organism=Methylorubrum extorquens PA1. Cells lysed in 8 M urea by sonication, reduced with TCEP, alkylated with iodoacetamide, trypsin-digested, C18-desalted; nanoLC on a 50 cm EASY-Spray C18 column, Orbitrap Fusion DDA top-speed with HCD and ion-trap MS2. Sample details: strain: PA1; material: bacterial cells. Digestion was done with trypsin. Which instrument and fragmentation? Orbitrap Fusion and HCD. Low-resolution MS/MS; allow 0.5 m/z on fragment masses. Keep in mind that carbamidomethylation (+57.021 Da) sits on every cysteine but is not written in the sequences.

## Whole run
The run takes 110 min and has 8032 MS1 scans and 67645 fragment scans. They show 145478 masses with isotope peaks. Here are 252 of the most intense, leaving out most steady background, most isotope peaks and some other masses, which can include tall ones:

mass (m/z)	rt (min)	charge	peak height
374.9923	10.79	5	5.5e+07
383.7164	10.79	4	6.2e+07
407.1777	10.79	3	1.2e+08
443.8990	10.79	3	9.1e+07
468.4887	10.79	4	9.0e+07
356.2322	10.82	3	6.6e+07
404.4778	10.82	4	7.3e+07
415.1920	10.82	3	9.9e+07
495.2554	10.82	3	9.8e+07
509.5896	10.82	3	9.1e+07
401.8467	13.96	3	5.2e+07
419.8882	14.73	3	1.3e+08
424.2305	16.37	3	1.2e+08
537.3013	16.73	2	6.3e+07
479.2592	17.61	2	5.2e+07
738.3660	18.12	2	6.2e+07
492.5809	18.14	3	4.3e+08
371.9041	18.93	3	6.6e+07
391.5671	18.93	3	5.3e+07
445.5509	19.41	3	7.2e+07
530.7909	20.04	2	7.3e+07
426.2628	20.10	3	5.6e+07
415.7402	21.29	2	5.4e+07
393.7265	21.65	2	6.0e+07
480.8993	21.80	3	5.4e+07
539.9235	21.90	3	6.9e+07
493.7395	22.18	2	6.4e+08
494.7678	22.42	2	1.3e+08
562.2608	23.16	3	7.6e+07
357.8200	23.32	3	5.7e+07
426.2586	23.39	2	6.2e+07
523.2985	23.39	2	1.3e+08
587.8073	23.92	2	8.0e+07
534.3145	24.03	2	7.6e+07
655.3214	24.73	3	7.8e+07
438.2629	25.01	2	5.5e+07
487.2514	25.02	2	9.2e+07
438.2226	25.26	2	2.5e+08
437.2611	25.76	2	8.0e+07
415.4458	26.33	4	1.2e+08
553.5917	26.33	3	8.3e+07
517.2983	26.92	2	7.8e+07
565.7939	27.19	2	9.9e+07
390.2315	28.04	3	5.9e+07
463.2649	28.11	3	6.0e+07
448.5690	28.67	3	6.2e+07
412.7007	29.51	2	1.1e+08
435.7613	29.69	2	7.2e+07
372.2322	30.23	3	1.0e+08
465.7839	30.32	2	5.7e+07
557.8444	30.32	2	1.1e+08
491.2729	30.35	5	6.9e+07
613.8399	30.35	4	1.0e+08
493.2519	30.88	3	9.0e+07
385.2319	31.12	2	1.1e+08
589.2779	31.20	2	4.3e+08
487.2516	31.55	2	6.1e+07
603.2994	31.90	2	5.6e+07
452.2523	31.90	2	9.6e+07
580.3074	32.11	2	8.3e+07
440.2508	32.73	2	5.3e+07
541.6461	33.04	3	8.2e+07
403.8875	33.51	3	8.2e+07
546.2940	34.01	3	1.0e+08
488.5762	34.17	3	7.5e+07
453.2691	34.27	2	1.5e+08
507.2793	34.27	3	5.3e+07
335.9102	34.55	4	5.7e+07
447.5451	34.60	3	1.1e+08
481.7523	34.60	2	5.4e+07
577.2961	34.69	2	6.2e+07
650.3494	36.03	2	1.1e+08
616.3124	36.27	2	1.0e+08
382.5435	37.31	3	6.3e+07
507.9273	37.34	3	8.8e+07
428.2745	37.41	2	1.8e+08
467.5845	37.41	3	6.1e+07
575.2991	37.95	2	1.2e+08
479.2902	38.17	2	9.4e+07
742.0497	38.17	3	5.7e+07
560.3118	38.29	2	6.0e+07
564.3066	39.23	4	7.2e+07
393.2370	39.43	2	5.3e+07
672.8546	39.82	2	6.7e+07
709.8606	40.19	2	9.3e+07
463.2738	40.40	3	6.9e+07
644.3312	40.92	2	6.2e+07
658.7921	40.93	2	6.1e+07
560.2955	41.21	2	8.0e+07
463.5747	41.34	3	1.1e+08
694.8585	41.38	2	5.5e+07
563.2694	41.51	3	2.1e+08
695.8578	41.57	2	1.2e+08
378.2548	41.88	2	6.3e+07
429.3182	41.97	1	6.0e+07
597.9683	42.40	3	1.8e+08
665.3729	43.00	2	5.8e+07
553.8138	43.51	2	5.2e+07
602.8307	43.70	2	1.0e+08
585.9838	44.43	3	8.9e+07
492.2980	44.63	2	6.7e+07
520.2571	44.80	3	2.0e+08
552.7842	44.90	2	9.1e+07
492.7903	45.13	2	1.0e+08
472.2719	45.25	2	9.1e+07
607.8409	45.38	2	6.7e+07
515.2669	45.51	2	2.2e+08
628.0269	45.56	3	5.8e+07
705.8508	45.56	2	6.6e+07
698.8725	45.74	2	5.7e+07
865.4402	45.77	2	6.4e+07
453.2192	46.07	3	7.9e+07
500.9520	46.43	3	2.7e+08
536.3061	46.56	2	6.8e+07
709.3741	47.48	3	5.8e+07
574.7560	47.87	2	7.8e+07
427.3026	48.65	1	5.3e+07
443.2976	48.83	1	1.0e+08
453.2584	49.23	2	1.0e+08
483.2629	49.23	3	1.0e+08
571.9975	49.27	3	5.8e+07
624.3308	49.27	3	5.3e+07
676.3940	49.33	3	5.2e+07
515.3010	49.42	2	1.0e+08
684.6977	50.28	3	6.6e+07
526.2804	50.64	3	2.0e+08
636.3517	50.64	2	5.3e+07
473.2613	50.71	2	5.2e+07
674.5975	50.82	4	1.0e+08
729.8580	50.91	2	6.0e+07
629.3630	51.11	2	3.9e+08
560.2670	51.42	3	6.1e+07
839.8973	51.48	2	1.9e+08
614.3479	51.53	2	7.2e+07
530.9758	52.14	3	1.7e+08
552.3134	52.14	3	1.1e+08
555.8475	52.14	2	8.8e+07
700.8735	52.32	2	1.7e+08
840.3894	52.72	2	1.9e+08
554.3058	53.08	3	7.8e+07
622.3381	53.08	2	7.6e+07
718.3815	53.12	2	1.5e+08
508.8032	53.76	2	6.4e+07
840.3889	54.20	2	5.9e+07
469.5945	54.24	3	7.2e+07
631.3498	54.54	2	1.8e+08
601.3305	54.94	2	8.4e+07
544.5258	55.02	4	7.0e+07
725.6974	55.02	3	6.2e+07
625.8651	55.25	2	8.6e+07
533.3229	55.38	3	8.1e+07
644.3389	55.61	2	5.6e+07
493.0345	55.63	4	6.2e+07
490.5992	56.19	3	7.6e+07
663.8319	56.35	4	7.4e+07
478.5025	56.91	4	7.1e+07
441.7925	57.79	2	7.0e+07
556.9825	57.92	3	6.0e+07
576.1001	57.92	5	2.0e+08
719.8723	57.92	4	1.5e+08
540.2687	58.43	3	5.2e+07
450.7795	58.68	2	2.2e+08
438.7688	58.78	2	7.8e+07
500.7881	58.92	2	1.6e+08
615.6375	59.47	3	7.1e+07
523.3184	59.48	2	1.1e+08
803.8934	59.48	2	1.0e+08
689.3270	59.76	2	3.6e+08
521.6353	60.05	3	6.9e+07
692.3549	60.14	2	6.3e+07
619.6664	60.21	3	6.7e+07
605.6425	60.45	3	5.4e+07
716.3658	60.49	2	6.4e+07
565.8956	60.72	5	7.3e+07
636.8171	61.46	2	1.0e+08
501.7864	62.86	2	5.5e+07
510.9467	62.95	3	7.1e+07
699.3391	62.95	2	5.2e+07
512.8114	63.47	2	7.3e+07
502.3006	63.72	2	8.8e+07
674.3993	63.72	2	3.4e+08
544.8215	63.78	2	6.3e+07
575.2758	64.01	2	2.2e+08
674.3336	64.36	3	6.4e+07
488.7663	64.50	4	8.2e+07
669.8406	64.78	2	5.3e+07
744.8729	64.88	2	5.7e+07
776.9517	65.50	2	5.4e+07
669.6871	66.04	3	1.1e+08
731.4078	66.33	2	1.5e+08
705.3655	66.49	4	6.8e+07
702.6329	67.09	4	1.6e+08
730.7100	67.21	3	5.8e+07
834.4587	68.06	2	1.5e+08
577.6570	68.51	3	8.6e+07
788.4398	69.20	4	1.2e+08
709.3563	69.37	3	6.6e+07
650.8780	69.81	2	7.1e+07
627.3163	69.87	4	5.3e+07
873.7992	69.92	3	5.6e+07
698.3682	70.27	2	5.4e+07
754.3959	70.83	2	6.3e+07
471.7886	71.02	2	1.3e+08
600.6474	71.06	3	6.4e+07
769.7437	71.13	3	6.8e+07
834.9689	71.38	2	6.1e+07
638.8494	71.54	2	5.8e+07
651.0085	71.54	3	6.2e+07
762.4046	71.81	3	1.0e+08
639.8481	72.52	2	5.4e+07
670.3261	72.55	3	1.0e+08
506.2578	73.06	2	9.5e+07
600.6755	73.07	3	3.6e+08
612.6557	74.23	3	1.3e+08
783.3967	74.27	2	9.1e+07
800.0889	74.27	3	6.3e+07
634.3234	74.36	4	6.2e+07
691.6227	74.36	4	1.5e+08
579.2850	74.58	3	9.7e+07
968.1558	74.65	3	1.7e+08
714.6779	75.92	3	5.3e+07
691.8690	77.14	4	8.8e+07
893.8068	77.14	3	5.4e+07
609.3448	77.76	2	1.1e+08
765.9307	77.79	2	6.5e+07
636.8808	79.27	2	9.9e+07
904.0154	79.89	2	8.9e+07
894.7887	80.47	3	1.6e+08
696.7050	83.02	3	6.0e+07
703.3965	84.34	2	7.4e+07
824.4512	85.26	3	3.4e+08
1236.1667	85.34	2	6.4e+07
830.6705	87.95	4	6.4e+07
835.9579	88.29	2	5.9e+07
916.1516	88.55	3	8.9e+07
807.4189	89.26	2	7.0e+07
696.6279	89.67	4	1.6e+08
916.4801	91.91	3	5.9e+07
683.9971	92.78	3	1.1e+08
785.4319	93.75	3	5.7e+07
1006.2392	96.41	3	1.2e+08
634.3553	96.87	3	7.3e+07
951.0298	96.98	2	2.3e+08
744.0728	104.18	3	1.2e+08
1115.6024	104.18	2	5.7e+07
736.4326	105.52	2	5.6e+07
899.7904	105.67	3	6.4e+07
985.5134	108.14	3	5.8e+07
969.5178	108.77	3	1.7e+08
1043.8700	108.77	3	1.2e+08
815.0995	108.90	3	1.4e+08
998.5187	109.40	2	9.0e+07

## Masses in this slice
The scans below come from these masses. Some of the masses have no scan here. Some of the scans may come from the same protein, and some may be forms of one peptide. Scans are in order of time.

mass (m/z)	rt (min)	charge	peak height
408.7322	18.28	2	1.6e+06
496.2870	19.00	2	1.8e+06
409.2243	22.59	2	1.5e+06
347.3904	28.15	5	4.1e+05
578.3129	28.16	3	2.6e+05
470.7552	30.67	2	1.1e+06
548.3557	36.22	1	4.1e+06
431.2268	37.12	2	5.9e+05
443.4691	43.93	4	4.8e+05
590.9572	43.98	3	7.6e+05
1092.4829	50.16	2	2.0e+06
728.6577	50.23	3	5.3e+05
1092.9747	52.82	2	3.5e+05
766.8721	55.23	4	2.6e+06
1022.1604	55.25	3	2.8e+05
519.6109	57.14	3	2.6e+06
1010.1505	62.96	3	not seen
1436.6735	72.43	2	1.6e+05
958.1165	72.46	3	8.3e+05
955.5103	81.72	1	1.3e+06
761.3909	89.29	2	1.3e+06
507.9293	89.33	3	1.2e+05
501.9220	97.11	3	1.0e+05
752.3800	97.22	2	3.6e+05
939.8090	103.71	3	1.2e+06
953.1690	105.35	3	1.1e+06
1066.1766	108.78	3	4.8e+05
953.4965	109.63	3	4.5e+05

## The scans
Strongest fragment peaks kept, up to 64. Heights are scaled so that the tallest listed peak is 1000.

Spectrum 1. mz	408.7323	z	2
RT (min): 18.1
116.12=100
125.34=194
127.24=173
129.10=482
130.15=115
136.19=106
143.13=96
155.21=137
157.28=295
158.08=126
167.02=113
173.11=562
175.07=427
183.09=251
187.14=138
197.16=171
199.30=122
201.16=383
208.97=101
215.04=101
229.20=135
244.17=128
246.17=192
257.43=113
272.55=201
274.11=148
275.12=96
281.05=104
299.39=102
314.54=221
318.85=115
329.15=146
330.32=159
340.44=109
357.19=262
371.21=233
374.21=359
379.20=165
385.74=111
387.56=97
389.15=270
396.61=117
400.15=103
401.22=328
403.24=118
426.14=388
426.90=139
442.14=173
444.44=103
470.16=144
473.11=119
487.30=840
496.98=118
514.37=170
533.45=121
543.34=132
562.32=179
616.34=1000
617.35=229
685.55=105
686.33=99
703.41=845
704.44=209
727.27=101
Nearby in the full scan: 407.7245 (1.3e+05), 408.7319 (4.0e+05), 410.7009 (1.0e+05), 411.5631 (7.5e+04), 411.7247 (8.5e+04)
Best match: LSEIQAR
Assignment confidence: near certain
Matched peaks:
- a2, 173.11
- y1, 175.07
- b2-H2O, 183.09
- b2, 201.16
- y4^2, 244.17
- y2, 246.17
- y3-NH3, 357.19
- y3, 374.21
- y4, 487.30
- y5, 616.34
- y5 iso1, 617.35
- y6, 703.41
- y6 iso1, 704.44

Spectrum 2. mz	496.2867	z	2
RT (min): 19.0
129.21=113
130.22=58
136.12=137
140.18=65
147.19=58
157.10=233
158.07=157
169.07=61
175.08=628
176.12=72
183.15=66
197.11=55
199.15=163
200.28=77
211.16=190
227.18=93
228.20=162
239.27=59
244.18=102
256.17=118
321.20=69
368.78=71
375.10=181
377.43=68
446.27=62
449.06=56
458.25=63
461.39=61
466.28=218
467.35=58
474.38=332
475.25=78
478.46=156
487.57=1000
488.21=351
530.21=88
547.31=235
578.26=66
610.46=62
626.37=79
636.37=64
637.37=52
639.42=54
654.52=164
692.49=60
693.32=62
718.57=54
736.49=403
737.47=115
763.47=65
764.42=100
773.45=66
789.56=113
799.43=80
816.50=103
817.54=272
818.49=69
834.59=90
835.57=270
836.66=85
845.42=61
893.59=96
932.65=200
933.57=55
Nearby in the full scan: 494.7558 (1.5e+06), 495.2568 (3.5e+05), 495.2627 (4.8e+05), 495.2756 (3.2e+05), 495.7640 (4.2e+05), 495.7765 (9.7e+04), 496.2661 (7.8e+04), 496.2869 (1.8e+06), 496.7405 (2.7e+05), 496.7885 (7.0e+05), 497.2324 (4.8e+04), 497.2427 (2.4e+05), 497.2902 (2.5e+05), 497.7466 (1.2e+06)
Best match: RVPLSTYR
Assignment confidence: near certain
Matched peaks:
- a1, 129.21
- immonium Y, 136.12
- y1-H2O, 157.10
- y1, 175.08
- a2, 228.20
- b2-NH3, 239.27
- b2, 256.17
- y2-NH3, 321.20
- y6^2, 368.78
- b4, 466.28
- b4 iso1, 467.35
- prec-H2O^2, 487.57
- prec-NH3^2, 488.21
- b6-H2O, 636.37
- y5, 639.42
- b6, 654.52
- y6-H2O, 718.57
- y6, 736.49
- y6 iso1, 737.47
- a7, 789.56
- b7-H2O, 799.43
- b7, 817.54
- y7, 835.57
- y7 iso1, 836.66

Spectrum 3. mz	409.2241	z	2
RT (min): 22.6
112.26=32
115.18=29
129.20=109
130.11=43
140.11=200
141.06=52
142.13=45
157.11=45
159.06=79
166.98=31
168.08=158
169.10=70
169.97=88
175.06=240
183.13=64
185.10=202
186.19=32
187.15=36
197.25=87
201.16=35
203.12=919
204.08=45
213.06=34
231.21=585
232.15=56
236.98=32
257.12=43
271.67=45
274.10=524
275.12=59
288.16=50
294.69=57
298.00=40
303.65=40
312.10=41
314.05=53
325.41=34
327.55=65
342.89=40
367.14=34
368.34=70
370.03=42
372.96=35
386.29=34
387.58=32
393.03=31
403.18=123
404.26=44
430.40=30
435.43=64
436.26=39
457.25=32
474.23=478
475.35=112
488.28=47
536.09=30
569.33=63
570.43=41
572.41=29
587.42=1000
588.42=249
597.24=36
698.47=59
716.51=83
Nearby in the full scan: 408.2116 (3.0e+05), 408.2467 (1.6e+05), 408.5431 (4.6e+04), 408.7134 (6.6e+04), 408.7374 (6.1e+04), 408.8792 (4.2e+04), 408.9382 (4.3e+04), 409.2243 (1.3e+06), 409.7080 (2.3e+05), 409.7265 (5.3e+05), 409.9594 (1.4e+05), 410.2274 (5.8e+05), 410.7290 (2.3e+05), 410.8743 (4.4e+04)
Best match: TELAEVR
Assignment confidence: near certain
Matched peaks:
- y1-H2O, 157.11
- y1, 175.06
- a2, 203.12
- b2-H2O, 213.06
- b2, 231.21
- y2-NH3, 257.12
- y2, 274.10
- y3, 403.18
- y3 iso1, 404.26
- y4-NH3, 457.25
- y4, 474.23
- y4 iso1, 475.35
- y5-H2O, 569.33
- y5, 587.42
- y5 iso1, 588.42
- y6, 716.51

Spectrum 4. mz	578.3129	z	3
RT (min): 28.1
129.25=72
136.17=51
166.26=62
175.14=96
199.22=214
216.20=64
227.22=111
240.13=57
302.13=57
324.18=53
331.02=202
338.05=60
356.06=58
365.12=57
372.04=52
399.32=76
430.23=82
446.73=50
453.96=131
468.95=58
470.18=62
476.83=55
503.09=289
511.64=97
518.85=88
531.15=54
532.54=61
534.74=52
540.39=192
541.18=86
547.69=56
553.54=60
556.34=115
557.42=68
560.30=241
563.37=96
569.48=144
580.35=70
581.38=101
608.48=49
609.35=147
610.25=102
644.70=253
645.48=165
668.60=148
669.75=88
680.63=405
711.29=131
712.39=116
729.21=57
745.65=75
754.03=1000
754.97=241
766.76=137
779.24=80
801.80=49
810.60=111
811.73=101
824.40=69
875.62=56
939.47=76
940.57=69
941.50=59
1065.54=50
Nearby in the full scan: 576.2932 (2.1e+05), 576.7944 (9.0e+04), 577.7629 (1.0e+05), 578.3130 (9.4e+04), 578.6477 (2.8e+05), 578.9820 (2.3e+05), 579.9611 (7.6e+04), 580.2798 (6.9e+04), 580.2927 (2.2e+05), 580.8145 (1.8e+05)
Best match: ILFAAHESGHLPERR
Assignment confidence: near certain
Matched peaks:
- y2^2, 166.26
- y1, 175.14
- a2, 199.22
- b2, 227.22
- y2, 331.02
- y11^3, 430.23
- y12^3, 453.96
- y13^3, 503.09
- y10^2, 609.35
- y11^2, 644.70
- y12^2, 680.63
- y13^2, 754.03
- y14^2, 810.60

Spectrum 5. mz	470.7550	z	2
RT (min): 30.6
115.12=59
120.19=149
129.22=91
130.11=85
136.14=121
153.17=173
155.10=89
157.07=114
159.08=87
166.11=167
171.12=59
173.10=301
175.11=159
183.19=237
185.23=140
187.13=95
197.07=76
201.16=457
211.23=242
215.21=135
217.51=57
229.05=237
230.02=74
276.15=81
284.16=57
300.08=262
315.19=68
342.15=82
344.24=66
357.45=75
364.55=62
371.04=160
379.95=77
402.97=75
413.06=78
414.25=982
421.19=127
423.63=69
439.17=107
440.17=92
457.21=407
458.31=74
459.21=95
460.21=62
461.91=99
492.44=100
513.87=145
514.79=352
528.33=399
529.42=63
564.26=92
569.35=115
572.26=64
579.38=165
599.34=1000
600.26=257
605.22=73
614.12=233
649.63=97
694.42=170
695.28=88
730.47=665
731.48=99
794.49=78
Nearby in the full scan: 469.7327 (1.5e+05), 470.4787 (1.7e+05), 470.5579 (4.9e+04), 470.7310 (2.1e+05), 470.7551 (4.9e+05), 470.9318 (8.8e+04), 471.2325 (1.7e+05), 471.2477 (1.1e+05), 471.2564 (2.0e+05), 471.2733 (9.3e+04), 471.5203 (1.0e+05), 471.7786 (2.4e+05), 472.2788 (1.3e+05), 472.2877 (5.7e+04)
Best match: LPMAAPNAR
Assignment confidence: near certain
Matched peaks:
- y1-H2O, 157.07
- y1, 175.11
- a2, 183.19
- b2, 211.23
- b3, 342.15
- y8^2, 414.25
- y4, 457.21
- y4 iso1, 458.31
- prec-H2O^2, 461.91
- y5, 528.33
- y5 iso1, 529.42
- y6, 599.34
- y6 iso1, 600.26
- y7, 730.47
- y7 iso1, 731.48

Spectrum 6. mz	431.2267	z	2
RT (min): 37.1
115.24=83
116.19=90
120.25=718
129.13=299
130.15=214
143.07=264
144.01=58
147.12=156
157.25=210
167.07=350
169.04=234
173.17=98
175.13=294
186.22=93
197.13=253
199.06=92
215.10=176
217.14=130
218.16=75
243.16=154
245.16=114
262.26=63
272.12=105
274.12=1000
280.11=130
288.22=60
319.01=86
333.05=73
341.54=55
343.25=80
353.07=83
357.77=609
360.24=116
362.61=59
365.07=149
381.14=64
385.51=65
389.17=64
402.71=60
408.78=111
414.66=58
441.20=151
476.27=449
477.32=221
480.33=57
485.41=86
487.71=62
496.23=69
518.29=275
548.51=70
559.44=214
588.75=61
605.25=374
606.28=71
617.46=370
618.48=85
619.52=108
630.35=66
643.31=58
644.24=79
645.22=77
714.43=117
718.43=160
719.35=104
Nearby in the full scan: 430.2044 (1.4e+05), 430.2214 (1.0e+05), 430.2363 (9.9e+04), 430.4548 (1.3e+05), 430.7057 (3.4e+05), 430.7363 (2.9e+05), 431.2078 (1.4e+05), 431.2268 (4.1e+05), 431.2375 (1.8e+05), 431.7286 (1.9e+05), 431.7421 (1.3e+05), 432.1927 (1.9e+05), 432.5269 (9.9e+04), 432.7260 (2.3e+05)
Best match: FPVEDVR
Assignment confidence: near certain
Matched peaks:
- y1, 175.13
- a2, 217.14
- b2, 245.16
- y2, 274.12
- y6^2, 357.77
- y3, 389.17
- y4, 518.29
- y5, 617.46
- y5 iso1, 618.48
- y6, 714.43

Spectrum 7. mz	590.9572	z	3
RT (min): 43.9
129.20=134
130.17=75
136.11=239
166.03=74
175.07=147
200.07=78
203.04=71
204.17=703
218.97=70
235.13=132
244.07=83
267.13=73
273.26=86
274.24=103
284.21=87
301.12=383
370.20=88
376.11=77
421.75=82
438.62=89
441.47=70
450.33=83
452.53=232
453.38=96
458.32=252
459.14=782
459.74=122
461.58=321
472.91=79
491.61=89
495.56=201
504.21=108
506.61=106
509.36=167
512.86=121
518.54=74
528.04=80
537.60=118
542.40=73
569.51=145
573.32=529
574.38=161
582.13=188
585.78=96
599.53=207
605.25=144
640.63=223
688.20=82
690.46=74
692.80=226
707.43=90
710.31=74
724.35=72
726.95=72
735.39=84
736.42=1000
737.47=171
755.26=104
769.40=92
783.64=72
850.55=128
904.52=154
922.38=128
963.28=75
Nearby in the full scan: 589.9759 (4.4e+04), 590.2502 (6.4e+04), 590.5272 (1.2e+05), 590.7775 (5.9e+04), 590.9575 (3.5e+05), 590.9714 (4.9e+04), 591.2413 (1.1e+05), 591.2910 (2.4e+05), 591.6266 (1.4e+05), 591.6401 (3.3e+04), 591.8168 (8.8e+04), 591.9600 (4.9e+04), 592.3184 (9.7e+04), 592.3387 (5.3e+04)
Best match: YHPHGDQSIYDALVR
Assignment confidence: near certain
Matched peaks:
- immonium Y, 136.11
- y1, 175.07
- y2, 274.24
- b2, 301.12
- a3 or y3-NH3, 370.20
- y4, 458.32
- b8^2, 461.58
- b9-H2O^2, 509.36
- y5, 573.32
- y5 iso1, 574.38
- b12^2, 692.80
- b6, 707.43
- y13-H2O^2, 726.95
- y6, 736.42
- y6 iso1, 737.47
- b8, 922.38

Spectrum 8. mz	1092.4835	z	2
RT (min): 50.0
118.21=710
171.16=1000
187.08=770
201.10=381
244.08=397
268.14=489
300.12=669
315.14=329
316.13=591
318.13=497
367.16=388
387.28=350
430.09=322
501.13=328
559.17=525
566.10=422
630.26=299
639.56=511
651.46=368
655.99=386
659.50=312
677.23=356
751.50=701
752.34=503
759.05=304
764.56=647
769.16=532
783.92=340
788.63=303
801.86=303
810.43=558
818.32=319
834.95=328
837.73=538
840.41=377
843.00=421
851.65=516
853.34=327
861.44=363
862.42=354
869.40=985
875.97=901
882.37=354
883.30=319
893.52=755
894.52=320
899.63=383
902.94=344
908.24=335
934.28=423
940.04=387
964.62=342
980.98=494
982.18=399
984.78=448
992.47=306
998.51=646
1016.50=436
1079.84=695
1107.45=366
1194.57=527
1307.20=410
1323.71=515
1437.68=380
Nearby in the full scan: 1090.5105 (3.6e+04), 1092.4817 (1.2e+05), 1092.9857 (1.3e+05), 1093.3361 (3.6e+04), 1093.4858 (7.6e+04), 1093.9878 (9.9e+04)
Best match: VVSVEHIEGEDENENGEEAV
Assignment confidence: near certain
Matched peaks:
- y1, 118.21
- a2 or y2-H2O, 171.16
- y3, 318.13
- b6, 651.46
- b7, 764.56
- y8, 861.44
- b8, 893.52
- b8 iso1, 894.52
- b11, 1194.57
- b12, 1323.71
- b13, 1437.68

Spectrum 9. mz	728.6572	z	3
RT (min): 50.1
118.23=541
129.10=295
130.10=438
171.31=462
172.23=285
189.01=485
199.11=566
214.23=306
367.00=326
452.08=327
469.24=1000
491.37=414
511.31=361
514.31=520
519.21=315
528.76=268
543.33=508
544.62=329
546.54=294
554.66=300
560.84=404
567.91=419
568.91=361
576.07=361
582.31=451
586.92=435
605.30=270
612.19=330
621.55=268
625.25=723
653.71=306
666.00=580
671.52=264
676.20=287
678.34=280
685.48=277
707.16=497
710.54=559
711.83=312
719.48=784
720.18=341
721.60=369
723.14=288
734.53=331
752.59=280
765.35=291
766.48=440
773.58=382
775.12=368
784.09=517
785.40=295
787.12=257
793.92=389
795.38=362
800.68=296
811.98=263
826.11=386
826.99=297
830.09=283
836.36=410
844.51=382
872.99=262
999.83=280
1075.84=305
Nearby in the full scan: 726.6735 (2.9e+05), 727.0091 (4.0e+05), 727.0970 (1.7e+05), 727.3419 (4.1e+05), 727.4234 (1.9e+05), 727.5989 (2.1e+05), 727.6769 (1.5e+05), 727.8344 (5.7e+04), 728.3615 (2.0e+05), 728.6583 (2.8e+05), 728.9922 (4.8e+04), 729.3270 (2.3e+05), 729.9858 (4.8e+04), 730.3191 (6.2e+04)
Best match: VVSVEHIEGEDENENGEEAV
Assignment confidence: very likely
Matched peaks:
- y1, 118.23
- y2, 189.01
- b2, 199.11
- b5, 514.31
- b13^2, 719.48
- b14^2, 784.09

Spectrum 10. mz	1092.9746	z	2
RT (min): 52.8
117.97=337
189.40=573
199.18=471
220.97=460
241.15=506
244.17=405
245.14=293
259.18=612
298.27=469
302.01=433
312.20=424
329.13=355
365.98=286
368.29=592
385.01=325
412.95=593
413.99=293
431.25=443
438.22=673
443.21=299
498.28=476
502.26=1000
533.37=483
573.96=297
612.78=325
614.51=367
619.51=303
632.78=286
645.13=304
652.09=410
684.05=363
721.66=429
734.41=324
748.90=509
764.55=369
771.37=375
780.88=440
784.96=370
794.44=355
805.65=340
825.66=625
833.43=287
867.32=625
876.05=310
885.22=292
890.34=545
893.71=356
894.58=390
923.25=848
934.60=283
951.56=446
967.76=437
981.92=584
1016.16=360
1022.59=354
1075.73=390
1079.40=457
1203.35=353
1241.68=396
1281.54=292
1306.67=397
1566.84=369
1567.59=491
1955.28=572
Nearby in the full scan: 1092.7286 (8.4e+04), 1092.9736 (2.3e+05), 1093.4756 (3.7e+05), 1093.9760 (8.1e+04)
Compared with scan 8, the neutral mass is about 0.98 Da heavier. The peaks in common include that scan's b7, b8 and y1.
Best match: VVSVEHIEGEDENEN[+0.9840]GEEAV
Assignment confidence: likely
Other candidates: VVSVEHIEGEDEN[+0.9840]ENGEEAV (long shot)
Matched peaks for the first candidate:
- y1, 117.97
- b2, 199.18
- y6, 619.51
- b7, 764.55
- b8, 893.71
- b17^2, 934.60
- b10, 1079.40
- b14, 1566.84

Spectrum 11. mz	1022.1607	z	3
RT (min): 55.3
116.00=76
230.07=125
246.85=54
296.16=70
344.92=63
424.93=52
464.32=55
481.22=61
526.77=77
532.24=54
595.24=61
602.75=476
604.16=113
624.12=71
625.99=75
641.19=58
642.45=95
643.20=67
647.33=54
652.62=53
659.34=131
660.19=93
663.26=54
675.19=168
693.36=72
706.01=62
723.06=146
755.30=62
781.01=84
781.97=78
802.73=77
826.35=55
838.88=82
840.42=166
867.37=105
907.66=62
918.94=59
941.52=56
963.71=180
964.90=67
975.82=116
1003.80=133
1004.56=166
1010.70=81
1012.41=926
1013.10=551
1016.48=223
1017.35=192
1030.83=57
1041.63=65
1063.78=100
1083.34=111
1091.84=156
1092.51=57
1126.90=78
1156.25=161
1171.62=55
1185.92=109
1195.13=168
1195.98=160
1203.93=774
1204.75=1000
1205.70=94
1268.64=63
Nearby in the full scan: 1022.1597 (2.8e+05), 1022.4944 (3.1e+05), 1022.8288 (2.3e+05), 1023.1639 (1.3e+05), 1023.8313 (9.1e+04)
Best match: ADDNDQPGAGTPPPATDIKPVSITDEMRR
Assignment confidence: very likely
Matched peaks:
- y4^2, 296.16
- y10^2, 602.75
- b6-H2O, 641.19
- b6, 659.34
- y18^3, 675.19
- y12^2, 723.06
- b18^2 or b9-NH3, 867.37
- b10, 941.52
- y17^2, 963.71
- y18^2, 1012.41
- prec-H2O^3, 1016.48
- y21^2, 1126.90
- y23^2, 1203.93

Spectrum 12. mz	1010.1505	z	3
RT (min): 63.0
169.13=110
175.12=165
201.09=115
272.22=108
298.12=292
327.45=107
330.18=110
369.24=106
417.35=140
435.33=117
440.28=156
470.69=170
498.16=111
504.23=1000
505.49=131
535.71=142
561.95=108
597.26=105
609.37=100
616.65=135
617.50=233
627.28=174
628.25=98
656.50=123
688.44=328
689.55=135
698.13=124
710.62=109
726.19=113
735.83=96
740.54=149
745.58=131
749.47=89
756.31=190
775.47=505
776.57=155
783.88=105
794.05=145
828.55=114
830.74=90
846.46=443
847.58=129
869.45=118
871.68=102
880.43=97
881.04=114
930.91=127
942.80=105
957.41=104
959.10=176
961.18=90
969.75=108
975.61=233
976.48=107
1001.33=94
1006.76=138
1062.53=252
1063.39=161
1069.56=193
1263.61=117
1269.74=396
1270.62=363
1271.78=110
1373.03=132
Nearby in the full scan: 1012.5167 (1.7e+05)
Best match: RAVIGDAGEAEAEPAEAEEASEASAISLER
Assignment confidence: near certain
Matched peaks:
- y1, 175.12
- y3, 417.35
- b9^2, 435.33
- b4, 440.28
- b10^2, 470.69
- y4, 504.23
- y5, 617.50
- y6, 688.44
- y6 iso1, 689.55
- b15-H2O^2, 710.62
- b8, 740.54
- y7, 775.47
- y7 iso1, 776.57
- b16^2, 783.88
- y8-H2O, 828.55
- y8, 846.46
- y8 iso1, 847.58
- b9, 869.45
- y17^2, 880.43
- y9, 975.61
- y9 iso1, 976.48
- y10, 1062.53
- y10 iso1, 1063.39
- b11, 1069.56
- b13, 1269.74
- b13 iso1, 1270.62

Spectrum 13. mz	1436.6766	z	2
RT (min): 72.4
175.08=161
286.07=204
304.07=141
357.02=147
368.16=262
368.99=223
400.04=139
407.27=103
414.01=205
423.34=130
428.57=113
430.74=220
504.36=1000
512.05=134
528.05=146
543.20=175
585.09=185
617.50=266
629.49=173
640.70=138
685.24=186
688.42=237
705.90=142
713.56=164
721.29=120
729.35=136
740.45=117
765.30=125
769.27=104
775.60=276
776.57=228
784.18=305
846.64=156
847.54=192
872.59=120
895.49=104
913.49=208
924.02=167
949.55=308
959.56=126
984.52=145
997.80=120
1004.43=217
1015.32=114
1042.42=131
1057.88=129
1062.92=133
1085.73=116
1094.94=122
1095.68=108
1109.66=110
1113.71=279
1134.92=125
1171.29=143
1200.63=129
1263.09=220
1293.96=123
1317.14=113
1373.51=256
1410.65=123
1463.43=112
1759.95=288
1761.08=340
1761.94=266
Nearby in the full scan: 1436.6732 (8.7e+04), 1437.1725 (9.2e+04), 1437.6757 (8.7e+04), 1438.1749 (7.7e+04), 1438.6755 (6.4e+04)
Against scan 12, the neutral mass is about 156.09 Da lighter. Shared peaks include scan 12's y1, y4, y5, y6, y7 and y8. Shifted by that mass: that scan's b9 to 713.56 (b8 here), b11 to 913.49 (b10 here), b13 to 1113.71 (b12 here).
Best match: AVIGDAGEAEAEPAEAEEASEASAISLER
Assignment confidence: near certain
Matched peaks:
- y1, 175.08
- y2, 304.07
- y4, 504.36
- y5, 617.50
- y6, 688.42
- b8, 713.56
- y7, 775.60
- b9, 784.18
- y8, 846.64
- b10-H2O, 895.49
- b10, 913.49
- b11, 984.52
- a12, 1085.73
- b12-H2O, 1095.68
- b12, 1113.71
- b15, 1410.65
- y17, 1759.95
- y17 iso1, 1761.08

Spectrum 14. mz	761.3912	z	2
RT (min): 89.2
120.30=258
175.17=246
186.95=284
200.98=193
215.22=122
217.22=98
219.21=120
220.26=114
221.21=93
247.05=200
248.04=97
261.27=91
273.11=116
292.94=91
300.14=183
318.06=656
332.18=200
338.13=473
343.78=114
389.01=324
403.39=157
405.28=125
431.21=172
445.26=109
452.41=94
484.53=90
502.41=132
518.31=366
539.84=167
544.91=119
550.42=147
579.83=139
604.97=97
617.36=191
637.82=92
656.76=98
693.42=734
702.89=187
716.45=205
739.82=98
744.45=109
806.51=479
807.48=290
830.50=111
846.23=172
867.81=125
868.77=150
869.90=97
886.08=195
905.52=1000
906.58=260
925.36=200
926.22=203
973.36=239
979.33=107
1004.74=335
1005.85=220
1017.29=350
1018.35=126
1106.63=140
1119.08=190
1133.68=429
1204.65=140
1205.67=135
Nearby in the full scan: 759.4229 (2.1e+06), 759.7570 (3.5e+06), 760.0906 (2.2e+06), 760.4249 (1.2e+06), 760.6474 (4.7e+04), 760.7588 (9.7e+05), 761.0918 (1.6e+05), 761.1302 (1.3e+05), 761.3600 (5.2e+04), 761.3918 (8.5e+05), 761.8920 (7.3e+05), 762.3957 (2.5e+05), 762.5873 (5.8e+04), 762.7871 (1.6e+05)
Best match: DAMAEVVLNQLYR
Assignment confidence: near certain
Matched peaks:
- y1, 175.17
- b2, 186.95
- b3-H2O, 300.14
- b3, 318.06
- y2, 338.13
- b4, 389.01
- b5, 518.31
- b6, 617.36
- y5, 693.42
- b7, 716.45
- y6, 806.51
- y6 iso1, 807.48
- y7, 905.52
- y7 iso1, 906.58
- b9-H2O, 925.36
- y8, 1004.74
- y8 iso1, 1005.85
- y9, 1133.68
- y10, 1204.65

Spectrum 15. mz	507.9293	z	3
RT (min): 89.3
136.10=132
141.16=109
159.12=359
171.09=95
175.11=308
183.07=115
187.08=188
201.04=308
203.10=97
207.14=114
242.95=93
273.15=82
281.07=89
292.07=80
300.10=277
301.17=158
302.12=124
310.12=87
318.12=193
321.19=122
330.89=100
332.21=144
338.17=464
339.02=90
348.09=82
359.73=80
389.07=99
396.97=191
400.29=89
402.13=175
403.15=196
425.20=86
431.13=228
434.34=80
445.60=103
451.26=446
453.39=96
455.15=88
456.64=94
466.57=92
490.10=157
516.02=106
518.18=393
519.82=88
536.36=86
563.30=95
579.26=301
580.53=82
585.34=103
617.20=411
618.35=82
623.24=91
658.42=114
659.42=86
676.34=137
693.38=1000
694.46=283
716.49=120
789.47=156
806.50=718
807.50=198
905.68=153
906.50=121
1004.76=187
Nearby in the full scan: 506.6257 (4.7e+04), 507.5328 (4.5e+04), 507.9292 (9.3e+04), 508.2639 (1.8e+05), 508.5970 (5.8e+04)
The same neutral mass as scan 14, in a different charge state and at about the same time. Shared peaks include that scan's b3, b4, b5, b6, y1, y2, y5 and y6.
Best match: DAMAEVVLNQLYR
Assignment confidence: near certain
Matched peaks:
- immonium Y, 136.10
- a2, 159.12
- y1, 175.11
- b2, 187.08
- b3-H2O or b6-H2O^2, 300.10
- b3, 318.12
- y2-NH3, 321.19
- y2, 338.17
- b4, 389.07
- y3-NH3, 434.34
- y3, 451.26
- y7^2, 453.39
- b5, 518.18
- b10^2, 536.36
- y4, 579.26
- b6, 617.20
- b6 iso1, 618.35
- y5-NH3, 676.34
- y5, 693.38
- y5 iso1, 694.46
- y6-NH3, 789.47
- y6, 806.50
- y6 iso1, 807.50

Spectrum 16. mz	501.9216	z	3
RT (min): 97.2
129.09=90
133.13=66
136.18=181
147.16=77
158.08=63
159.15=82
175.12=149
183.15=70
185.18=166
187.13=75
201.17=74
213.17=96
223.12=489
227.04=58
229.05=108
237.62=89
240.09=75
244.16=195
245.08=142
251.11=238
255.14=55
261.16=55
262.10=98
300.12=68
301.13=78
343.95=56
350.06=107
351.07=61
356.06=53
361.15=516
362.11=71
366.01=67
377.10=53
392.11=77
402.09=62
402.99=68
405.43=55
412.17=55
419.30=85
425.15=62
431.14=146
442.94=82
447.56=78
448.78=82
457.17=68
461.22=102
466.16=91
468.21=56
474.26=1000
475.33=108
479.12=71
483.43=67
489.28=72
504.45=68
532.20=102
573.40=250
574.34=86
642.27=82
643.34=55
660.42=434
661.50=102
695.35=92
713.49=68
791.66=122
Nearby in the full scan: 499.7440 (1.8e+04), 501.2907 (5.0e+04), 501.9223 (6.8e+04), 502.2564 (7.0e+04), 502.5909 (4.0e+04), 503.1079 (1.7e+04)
Best match: SYLDYAMSVIVSR
Assignment confidence: near certain
Matched peaks:
- immonium Y, 136.18
- y1-NH3, 158.08
- y1, 175.12
- a2, 223.12
- y4^2, 237.62
- y2-H2O, 244.16
- b2, 251.11
- y2, 262.10
- y3, 361.15
- y3 iso1, 362.11
- b4-H2O, 461.22
- b8^2, 466.16
- y4, 474.26
- y4 iso1, 475.33
- b4, 479.12
- y5, 573.40
- y5 iso1, 574.34
- b5, 642.27
- y6, 660.42
- y6 iso1, 661.50
- b6-H2O, 695.35

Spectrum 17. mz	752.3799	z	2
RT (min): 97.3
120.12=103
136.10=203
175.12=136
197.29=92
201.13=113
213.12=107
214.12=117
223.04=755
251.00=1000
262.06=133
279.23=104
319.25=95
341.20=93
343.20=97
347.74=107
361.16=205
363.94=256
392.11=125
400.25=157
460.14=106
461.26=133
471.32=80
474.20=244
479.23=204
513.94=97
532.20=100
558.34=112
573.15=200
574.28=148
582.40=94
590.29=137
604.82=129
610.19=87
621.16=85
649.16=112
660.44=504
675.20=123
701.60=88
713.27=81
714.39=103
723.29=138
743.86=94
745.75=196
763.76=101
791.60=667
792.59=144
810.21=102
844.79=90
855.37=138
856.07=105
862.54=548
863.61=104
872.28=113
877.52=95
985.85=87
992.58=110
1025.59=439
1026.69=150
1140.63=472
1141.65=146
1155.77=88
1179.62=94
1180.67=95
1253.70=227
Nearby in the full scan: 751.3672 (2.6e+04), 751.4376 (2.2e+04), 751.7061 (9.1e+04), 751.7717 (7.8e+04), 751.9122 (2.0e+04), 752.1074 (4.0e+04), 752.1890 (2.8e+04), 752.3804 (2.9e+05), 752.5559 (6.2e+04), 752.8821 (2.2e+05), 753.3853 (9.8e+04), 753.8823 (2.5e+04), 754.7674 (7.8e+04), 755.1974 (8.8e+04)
Same neutral mass as scan 16, at another charge and at about the same time. Shared peaks include that scan's b2, b4, y1, y2, y3, y4, y5 and y6.
Best match: SYLDYAMSVIVSR
Assignment confidence: near certain
Matched peaks:
- immonium Y, 136.10
- y1, 175.12
- a2, 223.04
- b2, 251.00
- y2, 262.06
- y3-H2O, 343.20
- y3, 361.16
- b4-H2O, 461.26
- y4, 474.20
- b4, 479.23
- y5, 573.15
- y6, 660.44
- b6, 713.27
- y7, 791.60
- y7 iso1, 792.59
- y8, 862.54
- y8 iso1, 863.61
- y9, 1025.59
- y9 iso1, 1026.69
- y10, 1140.63
- y10 iso1, 1141.65
- y11, 1253.70

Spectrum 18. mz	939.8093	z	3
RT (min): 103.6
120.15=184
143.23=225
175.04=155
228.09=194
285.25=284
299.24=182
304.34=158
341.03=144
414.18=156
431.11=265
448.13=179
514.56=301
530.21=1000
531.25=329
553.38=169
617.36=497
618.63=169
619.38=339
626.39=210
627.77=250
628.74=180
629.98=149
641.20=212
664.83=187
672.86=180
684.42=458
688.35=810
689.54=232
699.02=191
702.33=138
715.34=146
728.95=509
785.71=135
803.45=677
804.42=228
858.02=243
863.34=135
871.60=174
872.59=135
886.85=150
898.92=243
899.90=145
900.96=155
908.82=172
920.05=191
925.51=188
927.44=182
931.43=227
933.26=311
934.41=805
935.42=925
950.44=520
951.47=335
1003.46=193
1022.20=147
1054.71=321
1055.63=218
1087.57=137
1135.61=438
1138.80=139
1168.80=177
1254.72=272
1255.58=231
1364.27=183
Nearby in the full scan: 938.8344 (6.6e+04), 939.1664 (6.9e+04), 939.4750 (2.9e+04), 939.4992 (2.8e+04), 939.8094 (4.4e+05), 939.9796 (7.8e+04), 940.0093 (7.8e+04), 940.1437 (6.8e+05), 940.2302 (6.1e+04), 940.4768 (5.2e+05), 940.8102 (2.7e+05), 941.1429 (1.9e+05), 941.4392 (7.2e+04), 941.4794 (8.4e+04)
Best match: GINLAQDDKVISMAILNAFDASPEER
Assignment confidence: near certain
Matched peaks:
- immonium F, 120.15
- a2, 143.23
- y1, 175.04
- b3, 285.25
- b6^2, 299.24
- y2, 304.34
- y4, 530.21
- y4 iso1, 531.25
- y5, 617.36
- b13-H2O^2 or a7, 684.42
- y6, 688.35
- y6 iso1, 689.54
- b14^2, 728.95
- b15^2, 785.71
- y7, 803.45
- y7 iso1, 804.42
- b17^2, 898.92
- b18-H2O^2, 925.51
- y8, 950.44
- y8 iso1, 951.47
- y9-H2O, 1003.46
- b10, 1054.71
- b10 iso1, 1055.63
- y10, 1135.61
- b12, 1254.72
- b12 iso1, 1255.58

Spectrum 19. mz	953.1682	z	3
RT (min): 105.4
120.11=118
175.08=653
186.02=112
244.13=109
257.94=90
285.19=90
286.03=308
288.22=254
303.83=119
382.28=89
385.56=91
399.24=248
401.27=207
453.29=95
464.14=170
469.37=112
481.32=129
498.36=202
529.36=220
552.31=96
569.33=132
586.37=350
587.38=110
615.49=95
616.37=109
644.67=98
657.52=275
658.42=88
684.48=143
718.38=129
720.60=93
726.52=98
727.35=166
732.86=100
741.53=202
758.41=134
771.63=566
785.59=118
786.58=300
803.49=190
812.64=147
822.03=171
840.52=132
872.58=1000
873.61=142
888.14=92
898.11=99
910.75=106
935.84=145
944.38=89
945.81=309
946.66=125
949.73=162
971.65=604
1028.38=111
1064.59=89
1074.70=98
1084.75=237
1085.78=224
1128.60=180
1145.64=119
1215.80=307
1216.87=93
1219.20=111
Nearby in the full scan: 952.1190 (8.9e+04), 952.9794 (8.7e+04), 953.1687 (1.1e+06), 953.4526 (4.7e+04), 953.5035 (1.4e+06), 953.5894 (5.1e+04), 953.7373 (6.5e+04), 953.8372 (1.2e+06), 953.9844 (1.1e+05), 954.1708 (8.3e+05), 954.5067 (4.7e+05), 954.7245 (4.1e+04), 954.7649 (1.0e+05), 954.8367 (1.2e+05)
Best match: NGNLVASFPVEASDQIMLVTNAGQLIR
Assignment confidence: near certain
Matched peaks:
- immonium F, 120.11
- y1, 175.08
- b3, 286.03
- y2, 288.22
- b4, 399.24
- y3, 401.27
- b5-NH3, 481.32
- b5, 498.36
- y4, 529.36
- b6-NH3, 552.31
- b6, 569.33
- y5, 586.37
- y5 iso1, 587.38
- y6, 657.52
- y6 iso1, 658.42
- y7, 771.63
- y14^2, 786.58
- b8, 803.49
- b16^2, 822.03
- y8, 872.58
- y8 iso1, 873.61
- y9, 971.65
- y19^2, 1028.38
- y10, 1084.75
- b11, 1128.60
- y11, 1215.80
- y11 iso1, 1216.87

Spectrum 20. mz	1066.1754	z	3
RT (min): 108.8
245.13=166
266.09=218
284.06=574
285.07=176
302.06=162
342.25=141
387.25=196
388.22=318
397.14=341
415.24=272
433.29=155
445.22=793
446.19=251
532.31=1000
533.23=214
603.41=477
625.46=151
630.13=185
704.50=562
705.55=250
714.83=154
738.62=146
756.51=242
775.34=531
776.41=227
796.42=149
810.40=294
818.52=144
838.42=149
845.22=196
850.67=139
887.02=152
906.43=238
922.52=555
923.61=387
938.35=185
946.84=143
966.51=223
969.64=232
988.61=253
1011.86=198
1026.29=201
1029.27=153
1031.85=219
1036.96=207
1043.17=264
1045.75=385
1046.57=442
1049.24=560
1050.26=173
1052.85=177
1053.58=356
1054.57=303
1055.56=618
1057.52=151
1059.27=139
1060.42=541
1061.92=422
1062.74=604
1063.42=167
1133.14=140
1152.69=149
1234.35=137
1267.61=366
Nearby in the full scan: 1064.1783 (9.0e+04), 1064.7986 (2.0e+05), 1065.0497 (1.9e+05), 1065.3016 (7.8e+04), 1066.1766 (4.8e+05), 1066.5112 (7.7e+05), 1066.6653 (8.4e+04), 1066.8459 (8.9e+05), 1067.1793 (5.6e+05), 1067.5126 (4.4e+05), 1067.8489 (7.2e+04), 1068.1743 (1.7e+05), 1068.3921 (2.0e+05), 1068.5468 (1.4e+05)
Best match: ISTIMPLPEDETSWDTLDVMFATASGNVR
Assignment confidence: near certain
Matched peaks:
- b3 or y6^2, 302.06
- a4, 387.25
- y3, 388.22
- b4, 415.24
- y4, 445.22
- y4 iso1, 446.19
- y5, 532.31
- y5 iso1, 533.23
- y6, 603.41
- y7, 704.50
- y7 iso1, 705.55
- b7, 756.51
- y8, 775.34
- y8 iso1, 776.41
- y9, 922.52
- y9 iso1, 923.61
- y10, 1053.58
- y10 iso1, 1054.57
- prec-H2O^3, 1060.42
- y11, 1152.69
- y12, 1267.61

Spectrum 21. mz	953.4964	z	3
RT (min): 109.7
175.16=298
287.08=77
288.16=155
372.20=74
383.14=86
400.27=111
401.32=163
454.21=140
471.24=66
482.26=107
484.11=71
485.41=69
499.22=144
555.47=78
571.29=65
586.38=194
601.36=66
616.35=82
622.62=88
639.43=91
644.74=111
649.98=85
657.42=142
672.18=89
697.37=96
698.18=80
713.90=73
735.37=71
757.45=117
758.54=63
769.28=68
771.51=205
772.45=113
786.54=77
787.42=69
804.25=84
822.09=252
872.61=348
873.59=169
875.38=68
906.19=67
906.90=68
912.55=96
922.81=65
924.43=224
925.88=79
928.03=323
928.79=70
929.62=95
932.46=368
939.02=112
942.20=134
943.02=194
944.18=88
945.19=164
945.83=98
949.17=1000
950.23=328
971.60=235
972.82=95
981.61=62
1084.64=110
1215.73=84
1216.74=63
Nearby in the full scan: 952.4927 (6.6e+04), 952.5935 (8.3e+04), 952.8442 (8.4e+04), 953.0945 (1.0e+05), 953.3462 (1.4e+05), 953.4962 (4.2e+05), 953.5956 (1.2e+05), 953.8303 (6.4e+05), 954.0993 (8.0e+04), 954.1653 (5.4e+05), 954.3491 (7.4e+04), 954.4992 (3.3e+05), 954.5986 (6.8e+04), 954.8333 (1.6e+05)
Relative to scan 19, this peptide measures about 0.98 Da heavier. Shared peaks include scan 19's y3, y5, y6, y7, y8, y9, y10 and y11.
Best match: N[+0.9840]GNLVASFPVEASDQIMLVTNAGQLIR
Assignment confidence: likely
Other candidates: NGN[+0.9840]LVASFPVEASDQIMLVTNAGQLIR (long shot)
Matched peaks for the first candidate:
- y1, 175.16
- b3, 287.08
- y2, 288.16
- a4, 372.20
- b4, 400.27
- y3, 401.32
- a5, 471.24
- b5-NH3, 482.26
- b5, 499.22
- y5, 586.38
- y6-H2O or b7-H2O, 639.43
- b13^2, 644.74
- y6, 657.42
- y7, 771.51
- y7 iso1, 772.45
- y8, 872.61
- y8 iso1, 873.59
- y9, 971.60
- y10, 1084.64
- y11, 1215.73
- y11 iso1, 1216.74

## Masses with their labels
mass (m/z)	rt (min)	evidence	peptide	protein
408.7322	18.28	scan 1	LSEIQAR	gyrA
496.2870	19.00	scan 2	RVPLSTYR	gyrA
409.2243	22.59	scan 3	TELAEVR	gyrA
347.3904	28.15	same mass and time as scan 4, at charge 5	ILFAAHESGHLPERR	gyrA
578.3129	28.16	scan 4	ILFAAHESGHLPERR	gyrA
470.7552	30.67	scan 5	LPMAAPNAR	gyrA
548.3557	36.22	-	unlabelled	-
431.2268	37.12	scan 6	FPVEDVR	gyrA
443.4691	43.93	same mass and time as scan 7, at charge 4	YHPHGDQSIYDALVR	gyrA
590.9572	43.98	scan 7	YHPHGDQSIYDALVR	gyrA
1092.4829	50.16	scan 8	VVSVEHIEGEDENENGEEAV	gyrA
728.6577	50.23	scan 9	VVSVEHIEGEDENENGEEAV	gyrA
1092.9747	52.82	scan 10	VVSVEHIEGEDENEN[+0.9840]GEEAV (uncertain)	gyrA, if the peptide is right
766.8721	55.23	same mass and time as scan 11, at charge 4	ADDNDQPGAGTPPPATDIKPVSITDEMRR	gyrA
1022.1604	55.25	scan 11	ADDNDQPGAGTPPPATDIKPVSITDEMRR	gyrA
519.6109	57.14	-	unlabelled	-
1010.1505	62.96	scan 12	RAVIGDAGEAEAEPAEAEEASEASAISLER	gyrA
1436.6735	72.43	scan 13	AVIGDAGEAEAEPAEAEEASEASAISLER	gyrA
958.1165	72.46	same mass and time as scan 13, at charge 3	AVIGDAGEAEAEPAEAEEASEASAISLER	gyrA
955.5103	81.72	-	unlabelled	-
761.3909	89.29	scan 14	DAMAEVVLNQLYR	gyrA
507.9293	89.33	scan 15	DAMAEVVLNQLYR	gyrA
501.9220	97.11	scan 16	SYLDYAMSVIVSR	gyrA
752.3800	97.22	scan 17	SYLDYAMSVIVSR	gyrA
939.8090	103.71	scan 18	GINLAQDDKVISMAILNAFDASPEER	gyrA
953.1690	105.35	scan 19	NGNLVASFPVEASDQIMLVTNAGQLIR	gyrA
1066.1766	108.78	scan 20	ISTIMPLPEDETSWDTLDVMFATASGNVR	gyrA
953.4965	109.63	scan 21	N[+0.9840]GNLVASFPVEASDQIMLVTNAGQLIR (site uncertain)	gyrA

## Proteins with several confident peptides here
- Scans 1, 2, 3, 4, 5, 6, 7, 8, 9, 11, 12, 13, 14, 15, 16, 17, 18, 19, 20 and 21: 16 peptides of DNA gyrase subunit A (gyrA, A0A1P8QMZ6, Methylorubrum extorquens). These scans cover residues 2-43, 59-73, 88-102, 320-332, 452-458, 506-512, 553-560, 609-617, 634-662, 712-718, 730-755, 763-792, 839-865 and 892-911 of its 911 residues. Scan 10 may belong here too.